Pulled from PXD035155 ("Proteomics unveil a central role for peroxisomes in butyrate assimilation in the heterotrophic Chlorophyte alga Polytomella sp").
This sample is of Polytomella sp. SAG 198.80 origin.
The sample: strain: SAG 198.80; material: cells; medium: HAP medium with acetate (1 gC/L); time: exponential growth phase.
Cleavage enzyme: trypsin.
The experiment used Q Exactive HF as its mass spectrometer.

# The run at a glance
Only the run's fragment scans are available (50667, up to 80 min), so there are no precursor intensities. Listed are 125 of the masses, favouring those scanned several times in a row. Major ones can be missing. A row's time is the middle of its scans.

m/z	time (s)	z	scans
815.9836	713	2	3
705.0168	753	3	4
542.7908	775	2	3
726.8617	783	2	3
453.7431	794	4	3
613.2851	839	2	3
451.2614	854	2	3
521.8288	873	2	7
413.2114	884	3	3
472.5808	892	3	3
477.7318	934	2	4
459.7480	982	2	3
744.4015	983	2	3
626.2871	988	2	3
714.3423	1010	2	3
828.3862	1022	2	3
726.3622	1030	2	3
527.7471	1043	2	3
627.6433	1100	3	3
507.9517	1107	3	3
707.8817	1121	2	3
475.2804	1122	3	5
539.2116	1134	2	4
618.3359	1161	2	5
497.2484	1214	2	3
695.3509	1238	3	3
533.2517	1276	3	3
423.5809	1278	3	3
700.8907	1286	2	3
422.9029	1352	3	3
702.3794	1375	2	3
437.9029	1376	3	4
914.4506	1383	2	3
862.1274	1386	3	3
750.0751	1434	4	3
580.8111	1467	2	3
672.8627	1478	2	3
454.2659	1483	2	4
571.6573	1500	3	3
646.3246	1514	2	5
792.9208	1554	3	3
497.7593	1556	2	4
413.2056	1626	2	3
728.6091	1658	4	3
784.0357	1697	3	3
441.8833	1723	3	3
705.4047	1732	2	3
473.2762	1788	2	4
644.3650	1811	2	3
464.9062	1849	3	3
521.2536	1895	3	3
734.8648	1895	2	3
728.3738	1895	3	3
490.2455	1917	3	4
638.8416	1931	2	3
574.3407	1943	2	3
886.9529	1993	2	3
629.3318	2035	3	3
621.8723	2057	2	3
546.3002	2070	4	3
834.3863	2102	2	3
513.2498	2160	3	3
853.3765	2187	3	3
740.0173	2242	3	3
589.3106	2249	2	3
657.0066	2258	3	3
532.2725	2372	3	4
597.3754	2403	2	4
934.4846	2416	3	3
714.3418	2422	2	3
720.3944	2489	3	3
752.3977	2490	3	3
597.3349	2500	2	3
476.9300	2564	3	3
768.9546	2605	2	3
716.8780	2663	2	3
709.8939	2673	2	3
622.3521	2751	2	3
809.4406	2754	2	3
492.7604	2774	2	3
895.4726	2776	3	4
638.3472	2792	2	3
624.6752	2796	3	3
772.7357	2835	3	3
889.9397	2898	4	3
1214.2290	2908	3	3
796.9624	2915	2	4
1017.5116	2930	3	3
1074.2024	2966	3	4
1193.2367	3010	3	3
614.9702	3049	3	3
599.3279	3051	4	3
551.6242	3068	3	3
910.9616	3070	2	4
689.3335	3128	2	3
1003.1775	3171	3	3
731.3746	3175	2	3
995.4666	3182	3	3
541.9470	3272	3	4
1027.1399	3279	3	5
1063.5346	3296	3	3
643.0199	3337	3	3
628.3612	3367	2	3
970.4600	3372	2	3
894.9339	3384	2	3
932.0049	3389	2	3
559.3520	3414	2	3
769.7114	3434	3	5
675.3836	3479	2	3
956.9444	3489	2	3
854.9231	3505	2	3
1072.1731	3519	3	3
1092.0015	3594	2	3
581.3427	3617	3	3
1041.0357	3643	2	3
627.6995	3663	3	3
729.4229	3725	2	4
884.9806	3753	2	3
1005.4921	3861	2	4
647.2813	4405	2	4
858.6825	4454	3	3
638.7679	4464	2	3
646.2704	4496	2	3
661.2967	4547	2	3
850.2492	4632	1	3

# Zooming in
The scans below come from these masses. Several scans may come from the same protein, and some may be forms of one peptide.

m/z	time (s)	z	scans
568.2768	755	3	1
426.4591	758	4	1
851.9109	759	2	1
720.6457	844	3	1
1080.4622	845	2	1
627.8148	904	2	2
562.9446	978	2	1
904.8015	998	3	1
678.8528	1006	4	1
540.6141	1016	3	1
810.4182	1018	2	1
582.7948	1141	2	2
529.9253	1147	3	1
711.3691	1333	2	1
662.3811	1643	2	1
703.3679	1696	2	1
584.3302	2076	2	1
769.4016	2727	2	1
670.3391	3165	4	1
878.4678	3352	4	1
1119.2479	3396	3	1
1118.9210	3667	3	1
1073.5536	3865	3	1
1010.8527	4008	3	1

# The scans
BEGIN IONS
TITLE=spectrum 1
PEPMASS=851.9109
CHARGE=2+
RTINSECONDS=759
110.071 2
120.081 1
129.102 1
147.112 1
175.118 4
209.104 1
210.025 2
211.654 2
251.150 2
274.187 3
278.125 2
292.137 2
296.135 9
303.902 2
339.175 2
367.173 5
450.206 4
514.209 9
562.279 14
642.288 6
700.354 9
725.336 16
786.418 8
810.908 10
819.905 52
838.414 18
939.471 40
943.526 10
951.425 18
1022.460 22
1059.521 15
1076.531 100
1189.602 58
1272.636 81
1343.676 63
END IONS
Sequences that fit:
1. TGHAM(ox)LHTLYGQAMR (prob. 99%)
Fragment matches: 175.118 y_1 | 562.279 y_5 | 725.336 y_6 | 838.414 y_7 | 939.471 y_8 | 1076.531 y_9 | 1189.602 y_10 | 296.135 b_3 | 367.173 b_4 | 514.209 b_5 | 278.125 b_3-H2O | 450.206 b_5-CH4SO | 700.354 b_7-CH4SO | 339.175 a_4 | 209.104 internal HA | 251.150 internal LH | 110.071 imm. H

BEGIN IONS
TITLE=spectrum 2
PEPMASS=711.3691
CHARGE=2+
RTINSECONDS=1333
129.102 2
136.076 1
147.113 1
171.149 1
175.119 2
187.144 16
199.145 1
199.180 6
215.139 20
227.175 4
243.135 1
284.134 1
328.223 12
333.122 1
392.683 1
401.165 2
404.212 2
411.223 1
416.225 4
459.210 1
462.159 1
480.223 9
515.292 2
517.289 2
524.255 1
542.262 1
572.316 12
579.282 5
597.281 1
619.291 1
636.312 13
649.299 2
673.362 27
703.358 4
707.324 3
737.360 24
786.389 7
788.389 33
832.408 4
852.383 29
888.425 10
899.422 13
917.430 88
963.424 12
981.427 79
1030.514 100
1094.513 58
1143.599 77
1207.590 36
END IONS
Sequences that fit:
1. TIIIEDTGVGM(ox)TR (prob. 99%)
Fragment matches: 175.119 y_1 | 480.223 y_4 | 636.312 y_6 | 737.360 y_7 | 852.383 y_8 | 981.427 y_9 | 1094.513 y_10 | 1207.590 y_11 | 215.139 b_2 | 328.223 b_3 | 416.225 y_4-CH4SO | 515.292 y_5-CH4SO | 572.316 y_6-CH4SO | 619.291 y_6-NH3 | 673.362 y_7-CH4SO | 788.389 y_8-CH4SO | 917.430 y_9-CH4SO | 963.424 y_9-H2O | 1030.514 y_10-CH4SO | 1143.599 y_11-CH4SO | 187.144 a_2 | 199.180 internal II-CO | 227.175 internal II | 243.135 internal IE | 459.210 internal IEDT

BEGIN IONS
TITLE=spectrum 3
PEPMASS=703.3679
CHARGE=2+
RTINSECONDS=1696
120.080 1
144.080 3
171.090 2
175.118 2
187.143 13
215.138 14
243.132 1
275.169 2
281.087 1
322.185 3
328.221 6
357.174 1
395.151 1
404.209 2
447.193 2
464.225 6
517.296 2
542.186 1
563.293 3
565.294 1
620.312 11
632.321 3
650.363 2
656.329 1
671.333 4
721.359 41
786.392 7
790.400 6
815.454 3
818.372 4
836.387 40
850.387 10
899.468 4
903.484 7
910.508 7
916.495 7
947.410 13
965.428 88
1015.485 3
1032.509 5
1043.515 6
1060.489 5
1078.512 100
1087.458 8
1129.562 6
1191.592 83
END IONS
Against scan 2, this peptide measures about 16.00 Da lighter. Shared peaks include that scan's b_2, b_3 and y_1. Shifted by that mass: scan 2's y_4 to 464.225, y_6 to 620.312, y_7 to 721.359, y_8 to 836.387, y_9 to 965.428.
Sequences that fit:
1. TIIIEDTGVGMTR (prob. 99%)
Fragment matches: 175.118 y_1 | 464.225 y_4 | 563.293 y_5 | 620.312 y_6 | 721.359 y_7 | 836.387 y_8 | 965.428 y_9 | 1078.512 y_10 | 1191.592 y_11 | 215.138 b_2 | 328.221 b_3 | 818.372 y_8-H2O | 947.410 y_9-H2O | 187.143 a_2 | 243.132 internal IE

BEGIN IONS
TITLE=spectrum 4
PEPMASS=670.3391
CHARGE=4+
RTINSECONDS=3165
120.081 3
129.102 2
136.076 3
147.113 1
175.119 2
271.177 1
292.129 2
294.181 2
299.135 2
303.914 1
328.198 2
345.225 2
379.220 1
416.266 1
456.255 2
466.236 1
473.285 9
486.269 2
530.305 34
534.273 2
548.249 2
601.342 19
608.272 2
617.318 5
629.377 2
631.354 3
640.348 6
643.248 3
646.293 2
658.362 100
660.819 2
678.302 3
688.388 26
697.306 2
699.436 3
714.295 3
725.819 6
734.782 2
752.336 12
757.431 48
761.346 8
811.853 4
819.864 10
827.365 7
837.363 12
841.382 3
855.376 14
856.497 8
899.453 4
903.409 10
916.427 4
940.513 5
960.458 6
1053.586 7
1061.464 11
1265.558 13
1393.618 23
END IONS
Sequences that fit:
1. STQGAYQFIDHQFDAIVVGAGGAGLR (prob. 90%)
Fragment matches: 175.119 y_1 | 345.225 y_3 | 416.266 y_4 | 473.285 y_5 | 530.305 y_6 | 601.342 y_7 | 658.362 y_8 | 757.431 y_9 | 379.220 y_9²⁺ | 856.497 y_10 | 608.272 b_6 | 819.864 b_14²⁺ | 855.376 b_15²⁺ | 271.177 y_2-NH3 | 328.198 y_3-NH3 | 456.255 y_5-NH3 | 299.135 b_3-H2O | 903.409 b_16-NH3²⁺ | 292.129 internal YQ | 120.081 imm. F | 136.076 imm. Y

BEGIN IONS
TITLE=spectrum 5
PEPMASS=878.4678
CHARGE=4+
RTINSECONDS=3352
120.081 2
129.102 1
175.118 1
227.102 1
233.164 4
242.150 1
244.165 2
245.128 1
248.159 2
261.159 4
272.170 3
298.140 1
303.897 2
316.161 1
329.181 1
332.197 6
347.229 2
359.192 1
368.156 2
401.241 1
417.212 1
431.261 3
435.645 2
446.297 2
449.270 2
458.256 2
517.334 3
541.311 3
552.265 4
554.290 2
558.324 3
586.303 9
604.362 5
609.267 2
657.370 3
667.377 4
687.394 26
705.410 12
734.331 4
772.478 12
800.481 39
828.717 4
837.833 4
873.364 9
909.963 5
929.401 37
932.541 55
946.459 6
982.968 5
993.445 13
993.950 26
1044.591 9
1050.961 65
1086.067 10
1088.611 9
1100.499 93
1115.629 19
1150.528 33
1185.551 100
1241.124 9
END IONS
Sequences that fit:
1. RIFVGNLPFATTDEELKETFNGVGGLTSAVVTK (prob. 90%)
Fragment matches: 248.159 y_2 | 347.229 y_3 | 446.297 y_4 | 517.334 y_5 | 604.362 y_6 | 705.410 y_7 | 932.541 y_10 | 1088.611 y_12 | 687.394 b_6 | 800.481 b_7 | 449.270 b_8²⁺ | 1044.591 b_9 | 1115.629 b_10 | 558.324 b_10²⁺ | 129.102 y_1-H2O | 401.241 y_8-NH3²⁺ | 458.256 y_10-NH3²⁺ | 772.478 a_7 | 329.181 internal GGLT | 359.192 internal KET | 417.212 internal PFAT | 120.081 imm. F

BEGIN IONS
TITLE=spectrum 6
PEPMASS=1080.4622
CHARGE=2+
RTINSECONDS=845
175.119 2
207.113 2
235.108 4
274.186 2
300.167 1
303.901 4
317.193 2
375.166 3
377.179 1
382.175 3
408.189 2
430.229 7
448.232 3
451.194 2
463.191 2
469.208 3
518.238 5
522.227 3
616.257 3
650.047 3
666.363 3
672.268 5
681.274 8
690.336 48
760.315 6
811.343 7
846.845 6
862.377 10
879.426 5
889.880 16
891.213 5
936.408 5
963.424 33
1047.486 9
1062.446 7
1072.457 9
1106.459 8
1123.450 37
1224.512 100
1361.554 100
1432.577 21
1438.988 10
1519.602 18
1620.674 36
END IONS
Sequences that fit:
1. AYFSATSAHTC(cam)TGDGNAMAAR (prob. 99%)
Fragment matches: 175.119 y_1 | 317.193 y_3 | 448.232 y_4 | 690.336 y_7 | 862.377 y_9 | 963.424 y_10 | 1123.450 y_11 | 1224.512 y_12 | 1361.554 y_13 | 760.315 y_15²⁺ | 1620.674 y_16 | 889.880 y_18²⁺ | 235.108 b_2 | 382.175 b_3 | 469.208 b_4 | 936.408 b_9 | 300.167 y_3-NH3 | 451.194 b_4-H2O | 522.227 b_5-H2O | 207.113 a_2

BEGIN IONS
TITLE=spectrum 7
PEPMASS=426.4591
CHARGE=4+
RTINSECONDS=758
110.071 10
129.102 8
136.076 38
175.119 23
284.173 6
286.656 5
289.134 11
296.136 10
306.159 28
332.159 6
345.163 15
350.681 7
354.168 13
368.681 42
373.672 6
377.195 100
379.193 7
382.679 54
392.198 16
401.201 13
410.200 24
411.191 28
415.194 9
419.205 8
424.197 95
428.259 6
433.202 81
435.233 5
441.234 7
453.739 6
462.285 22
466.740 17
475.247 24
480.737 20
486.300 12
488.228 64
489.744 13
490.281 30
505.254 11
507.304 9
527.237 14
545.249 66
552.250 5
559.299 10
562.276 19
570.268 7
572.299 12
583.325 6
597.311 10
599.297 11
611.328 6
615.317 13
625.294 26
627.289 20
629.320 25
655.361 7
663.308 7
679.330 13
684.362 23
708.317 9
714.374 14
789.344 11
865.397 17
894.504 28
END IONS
The same neutral mass as scan 1, in a different charge state and at about the same time. The peaks in common include that scan's b_3, y_1 and y_5.
Sequences that fit:
1. TGHAM(ox)LHTLYGQAMR (prob. 99%)
Fragment matches: 175.119 y_1 | 306.159 y_2 | 377.195 y_3 | 505.254 y_4 | 562.276 y_5 | 296.136 b_3 | 627.289 b_6 | 382.679 b_7²⁺ | 865.397 b_8 | 433.202 b_8²⁺ | 289.134 b_8³⁺ | 489.744 b_9²⁺ | 488.228 y_4-NH3 | 545.249 y_5-NH3 | 708.317 y_6-NH3 | 373.672 b_7-H2O²⁺ | 424.197 b_8-H2O²⁺ | 480.737 b_9-H2O²⁺ | 599.297 a_6 | 110.071 imm. H | 136.076 imm. Y

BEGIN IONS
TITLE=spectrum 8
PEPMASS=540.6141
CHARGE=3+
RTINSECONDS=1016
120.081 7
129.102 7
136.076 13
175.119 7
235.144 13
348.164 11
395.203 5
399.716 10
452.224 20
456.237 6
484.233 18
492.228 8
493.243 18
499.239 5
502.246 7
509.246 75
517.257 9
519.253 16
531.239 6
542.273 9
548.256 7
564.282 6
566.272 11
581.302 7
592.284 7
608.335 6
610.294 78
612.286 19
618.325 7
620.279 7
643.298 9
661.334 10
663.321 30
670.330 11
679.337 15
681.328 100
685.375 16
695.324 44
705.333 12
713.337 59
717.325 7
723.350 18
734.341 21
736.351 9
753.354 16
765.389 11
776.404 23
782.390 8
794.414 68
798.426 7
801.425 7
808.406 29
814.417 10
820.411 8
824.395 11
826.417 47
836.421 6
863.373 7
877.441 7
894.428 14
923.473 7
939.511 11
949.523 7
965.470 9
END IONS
Sequences that fit:
1. FQAHQTILATGGYGR (prob. 99%)
Fragment matches: 175.119 y_1 | 395.203 y_3 | 452.224 y_4 | 509.246 y_5 | 610.294 y_6 | 681.328 y_7 | 794.414 y_8 | 484.233 b_4 | 612.286 b_5 | 713.337 b_6 | 826.417 b_7 | 939.511 b_8 | 592.284 y_6-H2O | 663.321 y_7-H2O | 776.404 y_8-H2O | 695.324 b_6-H2O | 348.164 b_6-H2O²⁺ | 808.406 b_7-H2O | 456.237 a_4 | 798.426 a_7 | 120.081 imm. F | 136.076 imm. Y

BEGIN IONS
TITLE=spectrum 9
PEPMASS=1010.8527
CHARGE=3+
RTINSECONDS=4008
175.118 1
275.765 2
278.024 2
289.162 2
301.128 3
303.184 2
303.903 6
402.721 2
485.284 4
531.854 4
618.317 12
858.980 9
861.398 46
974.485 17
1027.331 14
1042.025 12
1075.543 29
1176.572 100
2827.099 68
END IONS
Sequences that fit:
1. GWGLVEFETPELAIQAITTLNETEVGGR (prob. 90%)
Fragment matches: 175.118 y_1 | 289.162 y_3 | 618.317 y_6 | 861.398 y_8 | 974.485 y_9 | 1075.543 y_10 | 1176.572 y_11 | 301.128 b_3

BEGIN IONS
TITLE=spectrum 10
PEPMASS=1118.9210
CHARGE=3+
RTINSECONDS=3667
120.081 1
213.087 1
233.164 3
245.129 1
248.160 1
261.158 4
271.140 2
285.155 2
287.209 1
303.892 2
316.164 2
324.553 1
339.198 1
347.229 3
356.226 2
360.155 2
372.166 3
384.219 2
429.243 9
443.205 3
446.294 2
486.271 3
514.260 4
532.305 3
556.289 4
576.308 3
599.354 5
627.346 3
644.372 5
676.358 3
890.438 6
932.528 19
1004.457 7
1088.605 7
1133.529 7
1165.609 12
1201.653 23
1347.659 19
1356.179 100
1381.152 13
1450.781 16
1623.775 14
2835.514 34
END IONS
Compared with scan 5, the neutral mass is about 156.10 Da lighter. The peaks in common include that scan's y_2, y_3, y_4 and y_10. Moved by the same mass: scan 5's b_7 to 644.372 (b_6 here).
Sequences that fit:
1. IFVGNLPFATTDEELKETFNGVGGLTSAVVTK (prob. 60%)
Fragment matches: 248.160 y_2 | 347.229 y_3 | 446.294 y_4 | 932.528 y_10 | 1450.781 y_15 | 1356.179 y_26²⁺ | 261.158 b_2 | 644.372 b_6 | 1347.659 y_26-NH3²⁺ | 514.260 b_5-NH3 | 627.346 b_6-NH3 | 233.164 a_2 | 245.129 internal PF | 271.140 internal VGN | 285.155 internal GNL | 316.164 internal PFA | 384.219 internal VGNL | 429.243 internal LPFA | 120.081 imm. F

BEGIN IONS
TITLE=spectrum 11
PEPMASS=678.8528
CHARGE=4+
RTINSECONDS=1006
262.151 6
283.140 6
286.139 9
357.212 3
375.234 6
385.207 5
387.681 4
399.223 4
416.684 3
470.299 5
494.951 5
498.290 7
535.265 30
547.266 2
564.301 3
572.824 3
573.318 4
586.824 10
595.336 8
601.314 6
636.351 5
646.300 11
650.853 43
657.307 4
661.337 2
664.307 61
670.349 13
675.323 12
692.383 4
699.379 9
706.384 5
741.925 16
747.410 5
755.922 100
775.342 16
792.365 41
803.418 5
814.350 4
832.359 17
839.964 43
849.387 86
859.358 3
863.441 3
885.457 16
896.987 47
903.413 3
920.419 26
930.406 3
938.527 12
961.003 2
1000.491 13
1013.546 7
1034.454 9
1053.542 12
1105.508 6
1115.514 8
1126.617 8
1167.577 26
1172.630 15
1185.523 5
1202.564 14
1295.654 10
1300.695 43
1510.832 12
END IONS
Sequences that fit:
1. VGEVLKPNTPHQPLPANAGQEC(cam)LSR (prob. 99%)
Fragment matches: 262.151 y_2 | 375.234 y_3 | 535.265 y_4 | 664.307 y_5 | 792.365 y_6 | 849.387 y_7 | 920.419 y_8 | 1105.508 y_10 | 1202.564 y_11 | 286.139 b_3 | 385.207 b_4 | 498.290 b_5 | 938.527 b_9 | 1172.630 b_11 | 586.824 b_11²⁺ | 1300.695 b_12 | 650.853 b_12²⁺ | 699.379 b_13²⁺ | 1510.832 b_14 | 755.922 b_14²⁺ | 839.964 b_16²⁺ | 896.987 b_17²⁺ | 646.300 y_5-H2O | 775.342 y_6-NH3 | 387.681 y_6-H2O²⁺ | 832.359 y_7-NH3 | 416.684 y_7-NH3²⁺ | 1185.523 y_11-NH3 | 747.410 b_14-NH3²⁺ | 357.212 a_4 | 470.299 a_5 | 283.140 internal PAN | 399.223 internal GEVL | 675.323 internal PNTPHQ

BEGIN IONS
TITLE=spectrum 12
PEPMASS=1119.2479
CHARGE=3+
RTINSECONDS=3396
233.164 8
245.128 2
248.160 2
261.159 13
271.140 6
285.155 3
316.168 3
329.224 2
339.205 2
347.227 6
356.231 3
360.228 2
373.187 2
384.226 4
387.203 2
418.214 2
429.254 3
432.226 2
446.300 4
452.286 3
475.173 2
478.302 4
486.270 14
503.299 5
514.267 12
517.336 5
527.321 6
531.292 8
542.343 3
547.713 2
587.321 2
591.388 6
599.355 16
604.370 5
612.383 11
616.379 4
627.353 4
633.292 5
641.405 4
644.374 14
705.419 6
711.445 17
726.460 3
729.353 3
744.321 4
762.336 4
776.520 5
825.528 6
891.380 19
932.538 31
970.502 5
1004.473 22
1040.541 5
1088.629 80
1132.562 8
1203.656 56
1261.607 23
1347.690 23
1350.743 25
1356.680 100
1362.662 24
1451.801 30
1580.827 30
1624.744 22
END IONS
Compared with scan 5, the neutral mass is about 155.12 Da lighter. The peaks in common include that scan's y_2, y_3, y_4, y_5, y_6, y_7, y_10 and y_12.
Sequences that fit:
1. IFVGNLPFATTDEELKETFN(deam)GVGGLTSAVVTK (prob. 99%)
Fragment matches: 248.160 y_2 | 347.227 y_3 | 446.300 y_4 | 517.336 y_5 | 604.370 y_6 | 705.419 y_7 | 932.538 y_10 | 1088.629 y_12 | 1203.656 y_13 | 1350.743 y_14 | 1580.827 y_16 | 1040.541 y_20²⁺ | 1356.680 y_26²⁺ | 261.159 b_2 | 360.228 b_3 | 531.292 b_5 | 644.374 b_6 | 329.224 y_3-H2O | 429.254 y_9-H2O²⁺ | 1347.690 y_26-H2O²⁺ | 514.267 b_5-NH3 | 627.353 b_6-NH3 | 233.164 a_2 | 503.299 a_5 | 616.379 a_6 | 245.128 internal PF | 271.140 internal VGN | 285.155 internal GNL | 316.168 internal PFA | 384.226 internal VGNL

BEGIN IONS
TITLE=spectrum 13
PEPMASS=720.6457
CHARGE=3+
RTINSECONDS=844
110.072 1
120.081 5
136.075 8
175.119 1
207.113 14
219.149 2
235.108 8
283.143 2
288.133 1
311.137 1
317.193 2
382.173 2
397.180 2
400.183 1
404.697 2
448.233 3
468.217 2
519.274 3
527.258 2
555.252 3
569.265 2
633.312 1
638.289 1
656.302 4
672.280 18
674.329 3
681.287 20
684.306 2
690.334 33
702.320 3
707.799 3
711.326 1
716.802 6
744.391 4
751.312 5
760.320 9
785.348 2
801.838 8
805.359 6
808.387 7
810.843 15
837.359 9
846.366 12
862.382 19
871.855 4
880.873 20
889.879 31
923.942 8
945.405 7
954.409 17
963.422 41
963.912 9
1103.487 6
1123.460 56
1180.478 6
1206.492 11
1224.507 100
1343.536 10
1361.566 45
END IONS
The same neutral mass as scan 6, at another charge and at about the same time. The peaks in common include that scan's y_7, y_9, y_10, y_11, y_12, y_13, y_15²⁺ and y_18²⁺.
Sequences that fit:
1. AYFSATSAHTC(cam)TGDGNAMAAR (prob. 99%)
Fragment matches: 175.119 y_1 | 317.193 y_3 | 448.233 y_4 | 519.274 y_5 | 633.312 y_6 | 690.334 y_7 | 805.359 y_8 | 862.382 y_9 | 963.422 y_10 | 1123.460 y_11 | 1224.507 y_12 | 1361.566 y_13 | 681.287 y_13²⁺ | 716.802 y_14²⁺ | 760.320 y_15²⁺ | 810.843 y_16²⁺ | 846.366 y_17²⁺ | 889.879 y_18²⁺ | 235.108 b_2 | 382.173 b_3 | 1206.492 y_12-H2O | 672.280 y_13-H2O²⁺ | 707.799 y_14-H2O²⁺ | 751.312 y_15-H2O²⁺ | 801.838 y_16-H2O²⁺ | 837.359 y_17-H2O²⁺ | 880.873 y_18-H2O²⁺ | 954.409 y_19-H2O²⁺ | 207.113 a_2 | 283.143 internal YF-CO | 311.137 internal YF | 397.180 internal TSAH | 110.072 imm. H | 120.081 imm. F | 136.075 imm. Y

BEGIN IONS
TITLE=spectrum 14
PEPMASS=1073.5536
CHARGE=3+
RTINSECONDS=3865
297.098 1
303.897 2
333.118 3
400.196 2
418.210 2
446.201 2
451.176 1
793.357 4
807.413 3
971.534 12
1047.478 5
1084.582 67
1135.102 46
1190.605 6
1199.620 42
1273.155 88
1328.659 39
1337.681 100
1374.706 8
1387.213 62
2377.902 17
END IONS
Sequences that fit:
1. GW(diox)GLVEFETPELAIQAITTLNETEVGGRR (prob. 40%)
Fragment matches: 971.534 y_18²⁺ | 1084.582 y_20²⁺ | 1135.102 y_21²⁺ | 1199.620 y_22²⁺ | 1273.155 y_23²⁺ | 1337.681 y_24²⁺ | 1387.213 y_25²⁺ | 333.118 b_3 | 446.201 b_4 | 418.210 a_4

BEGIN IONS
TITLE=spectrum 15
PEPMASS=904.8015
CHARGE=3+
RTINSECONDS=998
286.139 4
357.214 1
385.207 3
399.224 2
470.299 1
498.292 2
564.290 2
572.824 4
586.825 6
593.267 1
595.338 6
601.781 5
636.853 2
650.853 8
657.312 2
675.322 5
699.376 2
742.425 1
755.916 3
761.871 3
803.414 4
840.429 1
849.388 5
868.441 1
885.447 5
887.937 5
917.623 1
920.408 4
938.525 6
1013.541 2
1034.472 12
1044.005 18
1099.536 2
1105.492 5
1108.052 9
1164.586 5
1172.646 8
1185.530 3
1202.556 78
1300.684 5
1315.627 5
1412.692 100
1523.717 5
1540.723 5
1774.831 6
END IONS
The same neutral mass as scan 11, in a different charge state and at about the same time. Shared peaks include that scan's b_12, b_12²⁺, b_13²⁺, b_14²⁺, y_7, y_8, y_10 and y_11.
Sequences that fit:
1. VGEVLKPNTPHQPLPANAGQEC(cam)LSR (prob. 99%)
Fragment matches: 849.388 y_7 | 920.408 y_8 | 1034.472 y_9 | 1105.492 y_10 | 1202.556 y_11 | 601.781 y_11²⁺ | 1315.627 y_12 | 1412.692 y_13 | 1540.723 y_14 | 1774.831 y_16 | 887.937 y_16²⁺ | 1044.005 y_19²⁺ | 1108.052 y_20²⁺ | 1164.586 y_21²⁺ | 286.139 b_3 | 385.207 b_4 | 498.292 b_5 | 938.525 b_9 | 1172.646 b_11 | 586.825 b_11²⁺ | 1300.684 b_12 | 650.853 b_12²⁺ | 699.376 b_13²⁺ | 755.916 b_14²⁺ | 1185.530 y_11-NH3 | 593.267 y_11-NH3²⁺ | 1523.717 y_14-NH3 | 761.871 y_14-H2O²⁺ | 1099.536 y_20-NH3²⁺ | 357.214 a_4 | 470.299 a_5 | 399.224 internal GEVL | 675.322 internal PNTPHQ

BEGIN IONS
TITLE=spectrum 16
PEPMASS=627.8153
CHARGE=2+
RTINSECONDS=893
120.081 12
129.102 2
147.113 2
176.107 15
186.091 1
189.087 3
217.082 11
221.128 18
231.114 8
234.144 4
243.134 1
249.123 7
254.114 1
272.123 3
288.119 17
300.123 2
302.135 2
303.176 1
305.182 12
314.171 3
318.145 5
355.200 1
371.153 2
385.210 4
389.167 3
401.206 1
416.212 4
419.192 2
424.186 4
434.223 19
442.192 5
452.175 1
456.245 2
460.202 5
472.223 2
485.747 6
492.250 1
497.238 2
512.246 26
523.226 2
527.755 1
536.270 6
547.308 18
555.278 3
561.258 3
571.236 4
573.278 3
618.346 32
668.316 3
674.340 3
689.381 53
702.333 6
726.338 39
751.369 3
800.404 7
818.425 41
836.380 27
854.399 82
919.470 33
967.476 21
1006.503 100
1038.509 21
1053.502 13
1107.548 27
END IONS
Sequences that fit:
1. FTSTEAALEASK (prob. 99%)
Fragment matches: 147.113 y_1 | 234.144 y_2 | 305.182 y_3 | 434.223 y_4 | 547.308 y_5 | 618.346 y_6 | 689.381 y_7 | 818.425 y_8 | 919.470 y_9 | 1006.503 y_10 | 1107.548 y_11 | 249.123 b_2 | 129.102 y_1-H2O | 416.212 y_4-H2O | 401.206 y_8-NH3²⁺ | 231.114 b_2-H2O | 318.145 b_3-H2O | 419.192 b_4-H2O | 221.128 a_2 | 189.087 internal TS | 243.134 internal LE | 254.114 internal EAA-H2O | 272.123 internal EAA | 288.119 internal EAS | 302.135 internal TEA | 314.171 internal ALE | 385.210 internal EAAL | 389.167 internal STEA | 120.081 imm. F

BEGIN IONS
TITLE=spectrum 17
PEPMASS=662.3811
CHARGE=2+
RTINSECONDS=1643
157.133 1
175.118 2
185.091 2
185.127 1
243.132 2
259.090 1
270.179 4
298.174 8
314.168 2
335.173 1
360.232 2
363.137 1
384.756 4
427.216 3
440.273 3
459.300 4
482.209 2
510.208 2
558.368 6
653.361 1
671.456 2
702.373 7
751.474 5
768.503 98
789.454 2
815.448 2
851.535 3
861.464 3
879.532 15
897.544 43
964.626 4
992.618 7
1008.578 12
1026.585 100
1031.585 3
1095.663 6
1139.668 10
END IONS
Sequences that fit:
1. (ac)-AAIEEPIVVGKR (prob. 99%)
Fragment matches: 175.118 y_1 | 360.232 y_3 | 459.300 y_4 | 558.368 y_5 | 671.456 y_6 | 768.503 y_7 | 384.756 y_7²⁺ | 897.544 y_8 | 1026.585 y_9 | 1139.668 y_10 | 185.091 b_2 | 298.174 b_3 | 427.216 b_4 | 751.474 y_7-NH3 | 879.532 y_8-H2O | 440.273 y_8-H2O²⁺ | 1008.578 y_9-H2O | 270.179 a_3 | 157.133 internal AI-CO | 185.127 internal AI | 243.132 internal IE | 259.090 internal EE | 314.168 internal AIE

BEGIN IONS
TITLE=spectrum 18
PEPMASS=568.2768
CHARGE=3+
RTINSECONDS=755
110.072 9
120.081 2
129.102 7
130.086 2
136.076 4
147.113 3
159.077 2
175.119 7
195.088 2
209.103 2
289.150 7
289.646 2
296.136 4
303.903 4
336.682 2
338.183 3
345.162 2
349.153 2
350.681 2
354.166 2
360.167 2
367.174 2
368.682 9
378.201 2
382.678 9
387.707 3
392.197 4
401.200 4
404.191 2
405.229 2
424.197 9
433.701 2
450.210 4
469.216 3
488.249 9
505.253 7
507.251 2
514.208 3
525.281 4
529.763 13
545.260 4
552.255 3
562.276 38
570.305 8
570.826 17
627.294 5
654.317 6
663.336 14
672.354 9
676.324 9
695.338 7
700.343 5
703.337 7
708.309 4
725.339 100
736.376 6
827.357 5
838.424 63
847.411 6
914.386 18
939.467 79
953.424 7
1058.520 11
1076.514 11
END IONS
The same neutral mass as scan 7, at another charge and at about the same time. Recurring here: that scan's b_3, b_6, b_7²⁺, y_1, y_4 and y_5.
Sequences that fit:
1. TGHAM(ox)LHTLYGQAMR (prob. 99%)
Fragment matches: 175.119 y_1 | 505.253 y_4 | 562.276 y_5 | 725.339 y_6 | 838.424 y_7 | 939.467 y_8 | 159.077 b_2 | 296.136 b_3 | 367.174 b_4 | 514.208 b_5 | 627.294 b_6 | 382.678 b_7²⁺ | 360.167 y_3-NH3 | 708.309 y_6-NH3 | 1058.520 y_9-H2O | 529.763 y_9-H2O²⁺ | 695.338 y_12-H2O²⁺ | 450.210 b_5-CH4SO | 424.197 b_8-H2O²⁺ | 195.088 internal GH | 209.103 internal HA | 349.153 internal YGQ | 378.201 internal TLY | 110.072 imm. H | 136.076 imm. Y

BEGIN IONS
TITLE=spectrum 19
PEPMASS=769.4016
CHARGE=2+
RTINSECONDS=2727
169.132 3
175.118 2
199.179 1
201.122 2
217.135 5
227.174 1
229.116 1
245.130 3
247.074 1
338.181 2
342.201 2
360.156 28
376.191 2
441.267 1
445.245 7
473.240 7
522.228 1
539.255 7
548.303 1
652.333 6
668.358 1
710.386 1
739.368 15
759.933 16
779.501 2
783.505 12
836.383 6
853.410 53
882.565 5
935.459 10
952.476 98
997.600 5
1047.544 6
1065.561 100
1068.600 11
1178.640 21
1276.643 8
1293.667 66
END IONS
Sequences that fit:
1. LMDIIVNSLYSNR (prob. 99%)
Fragment matches: 175.118 y_1 | 376.191 y_3 | 539.255 y_4 | 652.333 y_5 | 739.368 y_6 | 853.410 y_7 | 952.476 y_8 | 1065.561 y_9 | 1178.640 y_10 | 1293.667 y_11 | 245.130 b_2 | 360.156 b_3 | 473.240 b_4 | 522.228 y_4-NH3 | 836.383 y_7-NH3 | 935.459 y_8-NH3 | 1047.544 y_9-H2O | 1276.643 y_11-NH3 | 217.135 a_2 | 445.245 a_4 | 199.179 internal II-CO | 201.122 internal SL | 227.174 internal II | 229.116 internal DI | 247.074 internal MD | 342.201 internal DII | 441.267 internal DIIV

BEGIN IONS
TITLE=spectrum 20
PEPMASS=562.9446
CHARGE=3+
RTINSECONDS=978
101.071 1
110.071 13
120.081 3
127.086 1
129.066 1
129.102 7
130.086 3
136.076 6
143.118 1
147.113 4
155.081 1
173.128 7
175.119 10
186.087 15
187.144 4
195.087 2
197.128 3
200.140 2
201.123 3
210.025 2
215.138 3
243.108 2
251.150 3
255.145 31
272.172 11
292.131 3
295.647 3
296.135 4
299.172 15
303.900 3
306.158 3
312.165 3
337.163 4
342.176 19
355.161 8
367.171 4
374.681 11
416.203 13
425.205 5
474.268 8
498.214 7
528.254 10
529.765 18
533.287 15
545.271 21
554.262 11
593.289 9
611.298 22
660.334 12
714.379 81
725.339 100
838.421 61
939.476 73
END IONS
Against scan 1, this peptide measures about 16.00 Da lighter. Shared peaks include scan 1's b_3, b_4, y_1, y_6, y_7 and y_8. Moved by the same mass: scan 1's b_5 to 498.214.
Sequences that fit:
1. TGHAMLHTLYGQAMR (prob. 99%)
Fragment matches: 175.119 y_1 | 306.158 y_2 | 725.339 y_6 | 838.421 y_7 | 939.476 y_8 | 296.135 b_3 | 367.171 b_4 | 498.214 b_5 | 611.298 b_6 | 374.681 b_7²⁺ | 425.205 b_8²⁺ | 529.765 y_9-H2O²⁺ | 593.289 b_6-H2O | 416.203 b_8-H2O²⁺ | 186.087 internal GQ | 187.144 internal TL-CO | 195.087 internal GH | 197.128 internal TL-H2O | 215.138 internal TL | 251.150 internal LH | 101.071 imm. Q | 110.071 imm. H | 136.076 imm. Y

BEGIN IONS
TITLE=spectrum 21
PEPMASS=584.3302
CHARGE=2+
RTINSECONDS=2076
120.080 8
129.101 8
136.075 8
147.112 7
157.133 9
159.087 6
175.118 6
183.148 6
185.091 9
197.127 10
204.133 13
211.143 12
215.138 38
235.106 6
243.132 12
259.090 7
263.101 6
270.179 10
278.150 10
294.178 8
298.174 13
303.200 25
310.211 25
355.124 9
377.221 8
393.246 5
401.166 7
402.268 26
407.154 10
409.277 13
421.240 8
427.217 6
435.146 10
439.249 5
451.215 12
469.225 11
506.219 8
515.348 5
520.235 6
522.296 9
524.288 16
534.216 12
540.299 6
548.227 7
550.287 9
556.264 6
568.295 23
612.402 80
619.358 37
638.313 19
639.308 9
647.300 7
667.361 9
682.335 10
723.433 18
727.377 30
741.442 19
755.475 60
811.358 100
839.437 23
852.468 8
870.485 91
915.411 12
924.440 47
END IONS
Against scan 17, this peptide measures about 156.10 Da lighter. Recurring here: scan 17's b_2, b_3 and b_4. Shifted by that mass: scan 17's y_3 to 204.133 (y_2 here), y_4 to 303.200 (y_3 here), y_5 to 402.268 (y_4 here), y_6 to 515.348 (y_5 here), y_7 to 612.402 (y_6 here).
Sequences that fit:
1. (ac)-AAIEEPIVVGK (prob. 99%)
Fragment matches: 147.112 y_1 | 204.133 y_2 | 303.200 y_3 | 402.268 y_4 | 515.348 y_5 | 612.402 y_6 | 741.442 y_7 | 870.485 y_8 | 185.091 b_2 | 298.174 b_3 | 427.217 b_4 | 556.264 b_5 | 129.101 y_1-H2O | 723.433 y_7-H2O | 852.468 y_8-H2O | 270.179 a_3 | 310.211 internal PIV | 409.277 internal PIVV | 439.249 internal EPIV | 469.225 internal IEEP
Probable second peptide in the scan: EILGDDFVMK, charge 2, m/z 583.79; its peaks: 243.132 b_2 | 278.150 y_2 | 377.221 y_3 | 524.288 y_4 | 639.308 y_5 | 811.358 y_7 | 924.440 y_8

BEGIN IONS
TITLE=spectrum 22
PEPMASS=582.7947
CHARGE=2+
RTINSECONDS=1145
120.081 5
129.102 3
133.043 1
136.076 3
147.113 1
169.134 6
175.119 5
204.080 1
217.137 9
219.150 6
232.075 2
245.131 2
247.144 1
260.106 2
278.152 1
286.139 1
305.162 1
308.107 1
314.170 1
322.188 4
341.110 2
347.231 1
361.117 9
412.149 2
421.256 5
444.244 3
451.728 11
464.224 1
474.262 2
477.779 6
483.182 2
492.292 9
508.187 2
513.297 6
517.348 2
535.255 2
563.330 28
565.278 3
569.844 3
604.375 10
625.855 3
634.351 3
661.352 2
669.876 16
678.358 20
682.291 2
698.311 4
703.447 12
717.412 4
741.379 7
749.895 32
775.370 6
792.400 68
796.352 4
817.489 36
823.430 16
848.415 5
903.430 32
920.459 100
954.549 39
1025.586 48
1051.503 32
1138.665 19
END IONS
Sequences that fit:
1. IMQNDAAVFR (prob. 99%)
Fragment matches: 175.119 y_1 | 322.188 y_2 | 421.256 y_3 | 492.292 y_4 | 563.330 y_5 | 678.358 y_6 | 792.400 y_7 | 920.459 y_8 | 1051.503 y_9 | 245.131 b_2 | 305.162 y_2-NH3 | 775.370 y_7-NH3 | 903.430 y_8-NH3 | 451.728 y_8-H2O²⁺ | 217.137 a_2 | 219.150 internal VF-CO | 247.144 internal VF | 260.106 internal MQ | 120.081 imm. F

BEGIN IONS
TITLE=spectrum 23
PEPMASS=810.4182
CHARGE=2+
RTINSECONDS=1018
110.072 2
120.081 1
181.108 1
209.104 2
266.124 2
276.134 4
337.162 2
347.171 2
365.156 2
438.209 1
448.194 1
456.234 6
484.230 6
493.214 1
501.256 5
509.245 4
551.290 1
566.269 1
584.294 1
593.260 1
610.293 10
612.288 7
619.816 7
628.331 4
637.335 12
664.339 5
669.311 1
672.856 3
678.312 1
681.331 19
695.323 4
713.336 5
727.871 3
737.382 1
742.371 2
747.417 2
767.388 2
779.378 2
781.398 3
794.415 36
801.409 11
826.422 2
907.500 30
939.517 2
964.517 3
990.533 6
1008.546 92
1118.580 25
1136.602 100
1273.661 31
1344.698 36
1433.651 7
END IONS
The same neutral mass as scan 8, at another charge and at about the same time. The peaks in common include that scan's b_4, b_5, b_6, b_7, y_5, y_6, y_7 and y_8.
Sequences that fit:
1. FQAHQTILATGGYGR (prob. 99%)
Fragment matches: 509.245 y_5 | 610.293 y_6 | 681.331 y_7 | 794.415 y_8 | 907.500 y_9 | 1008.546 y_10 | 1136.602 y_11 | 1273.661 y_12 | 637.335 y_12²⁺ | 1344.698 y_13 | 672.856 y_13²⁺ | 276.134 b_2 | 347.171 b_3 | 484.230 b_4 | 612.288 b_5 | 713.336 b_6 | 826.422 b_7 | 990.533 y_10-H2O | 628.331 y_12-H2O²⁺ | 664.339 y_13-NH3²⁺ | 727.871 y_14-H2O²⁺ | 695.323 b_6-H2O | 456.234 a_4 | 584.294 a_5 | 801.409 precursor-H2O²⁺ | 181.108 internal AH-CO | 209.104 internal AH | 266.124 internal HQ | 337.162 internal QAH | 438.209 internal AHQT | 110.072 imm. H | 120.081 imm. F

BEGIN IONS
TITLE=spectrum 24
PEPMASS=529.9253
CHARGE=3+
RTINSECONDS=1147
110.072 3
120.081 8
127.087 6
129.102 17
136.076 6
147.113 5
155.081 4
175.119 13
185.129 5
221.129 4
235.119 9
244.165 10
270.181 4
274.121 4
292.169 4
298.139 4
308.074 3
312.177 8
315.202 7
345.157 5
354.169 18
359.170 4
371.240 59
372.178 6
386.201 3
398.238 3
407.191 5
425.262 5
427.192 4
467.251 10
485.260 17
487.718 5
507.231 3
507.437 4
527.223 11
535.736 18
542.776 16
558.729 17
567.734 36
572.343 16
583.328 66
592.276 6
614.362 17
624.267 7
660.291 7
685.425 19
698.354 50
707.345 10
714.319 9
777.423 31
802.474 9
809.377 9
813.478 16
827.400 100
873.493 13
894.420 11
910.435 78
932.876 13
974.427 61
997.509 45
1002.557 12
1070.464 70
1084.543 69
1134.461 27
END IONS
Sequences that fit:
1. GVIALC(cam)M(ox)EDGTLHR (prob. 99%)
Fragment matches: 175.119 y_1 | 312.177 y_2 | 425.262 y_3 | 583.328 y_5 | 292.169 y_5²⁺ | 698.354 y_6 | 827.400 y_7 | 974.427 y_8 | 487.718 y_8²⁺ | 1134.461 y_9 | 567.734 y_9²⁺ | 624.267 y_10²⁺ | 270.181 b_3 | 809.377 y_7-H2O | 910.435 y_8-CH4SO | 1070.464 y_9-CH4SO | 535.736 y_9-CH4SO²⁺ | 558.729 y_9-H2O²⁺ | 592.276 y_10-CH4SO²⁺ | 707.345 y_12-H2O²⁺ | 129.102 a_2 | 345.157 internal ALC(cam) | 110.072 imm. H

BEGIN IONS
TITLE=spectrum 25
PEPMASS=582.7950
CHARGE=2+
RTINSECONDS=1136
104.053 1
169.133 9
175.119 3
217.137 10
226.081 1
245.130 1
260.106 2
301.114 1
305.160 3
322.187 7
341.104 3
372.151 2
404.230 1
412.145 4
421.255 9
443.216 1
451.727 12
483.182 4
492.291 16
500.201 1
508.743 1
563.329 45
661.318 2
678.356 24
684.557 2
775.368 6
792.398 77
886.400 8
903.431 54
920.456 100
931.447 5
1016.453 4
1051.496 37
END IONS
Same precursor as scan 22 and at about the same time. Shared peaks include scan 22's y_2, y_3, y_4, y_5, y_6, y_7, y_8 and y_9.
Sequences that fit:
1. IMQNDAAVFR (prob. 99%)
Fragment matches: 175.119 y_1 | 322.187 y_2 | 421.255 y_3 | 492.291 y_4 | 563.329 y_5 | 678.356 y_6 | 792.398 y_7 | 920.456 y_8 | 1051.496 y_9 | 245.130 b_2 | 305.160 y_2-NH3 | 404.230 y_3-NH3 | 775.368 y_7-NH3 | 903.431 y_8-NH3 | 451.727 y_8-H2O²⁺ | 217.137 a_2 | 260.106 internal MQ | 301.114 internal NDA | 372.151 internal NDAA | 104.053 imm. M

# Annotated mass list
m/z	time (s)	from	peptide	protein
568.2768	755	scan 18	TGHAM(ox)LHTLYGQAMR	Succinate dehydrogenase [ubiquinone] flavoprotein subunit, mitochondrial (A0A7S0UQ10)
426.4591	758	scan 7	TGHAM(ox)LHTLYGQAMR	Succinate dehydrogenase [ubiquinone] flavoprotein subunit, mitochondrial (A0A7S0UQ10)
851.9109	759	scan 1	TGHAM(ox)LHTLYGQAMR	Succinate dehydrogenase [ubiquinone] flavoprotein subunit, mitochondrial (A0A7S0UQ10)
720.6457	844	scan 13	AYFSATSAHTC(cam)TGDGNAMAAR	Succinate dehydrogenase [ubiquinone] flavoprotein subunit, mitochondrial (A0A7S0UQ10)
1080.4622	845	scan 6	AYFSATSAHTC(cam)TGDGNAMAAR	Succinate dehydrogenase [ubiquinone] flavoprotein subunit, mitochondrial (A0A7S0UQ10)
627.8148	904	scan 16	FTSTEAALEASK	Uncharacterized protein (A0A7S0VLB8)
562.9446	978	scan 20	TGHAMLHTLYGQAMR	Succinate dehydrogenase [ubiquinone] flavoprotein subunit, mitochondrial (A0A7S0UQ10)
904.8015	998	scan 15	VGEVLKPNTPHQPLPANAGQEC(cam)LSR	Succinate dehydrogenase [ubiquinone] flavoprotein subunit, mitochondrial (A0A7S0UQ10)
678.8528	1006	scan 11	VGEVLKPNTPHQPLPANAGQEC(cam)LSR	Succinate dehydrogenase [ubiquinone] flavoprotein subunit, mitochondrial (A0A7S0UQ10)
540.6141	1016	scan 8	FQAHQTILATGGYGR	Succinate dehydrogenase [ubiquinone] flavoprotein subunit, mitochondrial (A0A7S0UQ10)
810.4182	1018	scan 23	FQAHQTILATGGYGR	Succinate dehydrogenase [ubiquinone] flavoprotein subunit, mitochondrial (A0A7S0UQ10)
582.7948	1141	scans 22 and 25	IMQNDAAVFR	Succinate dehydrogenase [ubiquinone] flavoprotein subunit, mitochondrial (A0A7S0UQ10)
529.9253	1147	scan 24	GVIALC(cam)M(ox)EDGTLHR	Succinate dehydrogenase [ubiquinone] flavoprotein subunit, mitochondrial (A0A7S0UQ10)
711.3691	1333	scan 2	TIIIEDTGVGM(ox)TR	Histidine kinase/HSP90-like ATPase domain-containing protein (A0A7S0VLQ9)
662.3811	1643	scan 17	(ac)-AAIEEPIVVGKR	Uncharacterized protein (A0A7S0VLB8)
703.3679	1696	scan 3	TIIIEDTGVGMTR	Histidine kinase/HSP90-like ATPase domain-containing protein (A0A7S0VLQ9)
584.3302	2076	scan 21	(ac)-AAIEEPIVVGK	Uncharacterized protein (A0A7S0VLB8)
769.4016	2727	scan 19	LMDIIVNSLYSNR	Histidine kinase/HSP90-like ATPase domain-containing protein (A0A7S0VLQ9)
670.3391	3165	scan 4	STQGAYQFIDHQFDAIVVGAGGAGLR	Succinate dehydrogenase [ubiquinone] flavoprotein subunit, mitochondrial (A0A7S0UQ10)
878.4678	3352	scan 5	RIFVGNLPFATTDEELKETFNGVGGLTSAVVTK	Uncharacterized protein (A0A7S0VLB8)
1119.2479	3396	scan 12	IFVGNLPFATTDEELKETFN(deam)GVGGLTSAVVTK	Uncharacterized protein (A0A7S0VLB8)
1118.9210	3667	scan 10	IFVGNLPFATTDEELKETFNGVGGLTSAVVTK (uncertain)	Uncharacterized protein (A0A7S0VLB8), if the peptide is right
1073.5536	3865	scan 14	GW(diox)GLVEFETPELAIQAITTLNETEVGGRR (only a guess)	Uncharacterized protein (A0A7S0VLB8), if the peptide is right
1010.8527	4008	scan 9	GWGLVEFETPELAIQAITTLNETEVGGR	Uncharacterized protein (A0A7S0VLB8)

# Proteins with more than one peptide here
- Scans 1, 4, 6, 7, 8, 11, 13, 15, 18, 20, 22, 23, 24 and 25: 7 peptides of Succinate dehydrogenase [ubiquinone] flavoprotein subunit, mitochondrial (PPAR00522_LOCUS1263, A0A7S0UQ10, Polytomella parva). These scans cover residues 24-49, 170-184, 208-257, 447-471 and 494-503 of its 623 residues.
- Scans 2, 3 and 19: 2 peptides of Histidine kinase/HSP90-like ATPase domain-containing protein (PPAR00522_LOCUS21960, A0A7S0VLQ9, Polytomella parva). These scans cover residues 108-120 and 167-179 of its 201 residues.
- Scans 5, 9, 12, 16, 17 and 21: 6 peptides of Uncharacterized protein (PPAR00522_LOCUS20452, A0A7S0VLB8, Polytomella parva). These scans cover residues 2-45, 52-79 and 174-185 of its 205 residues. Scans 10 and 14 may belong here too.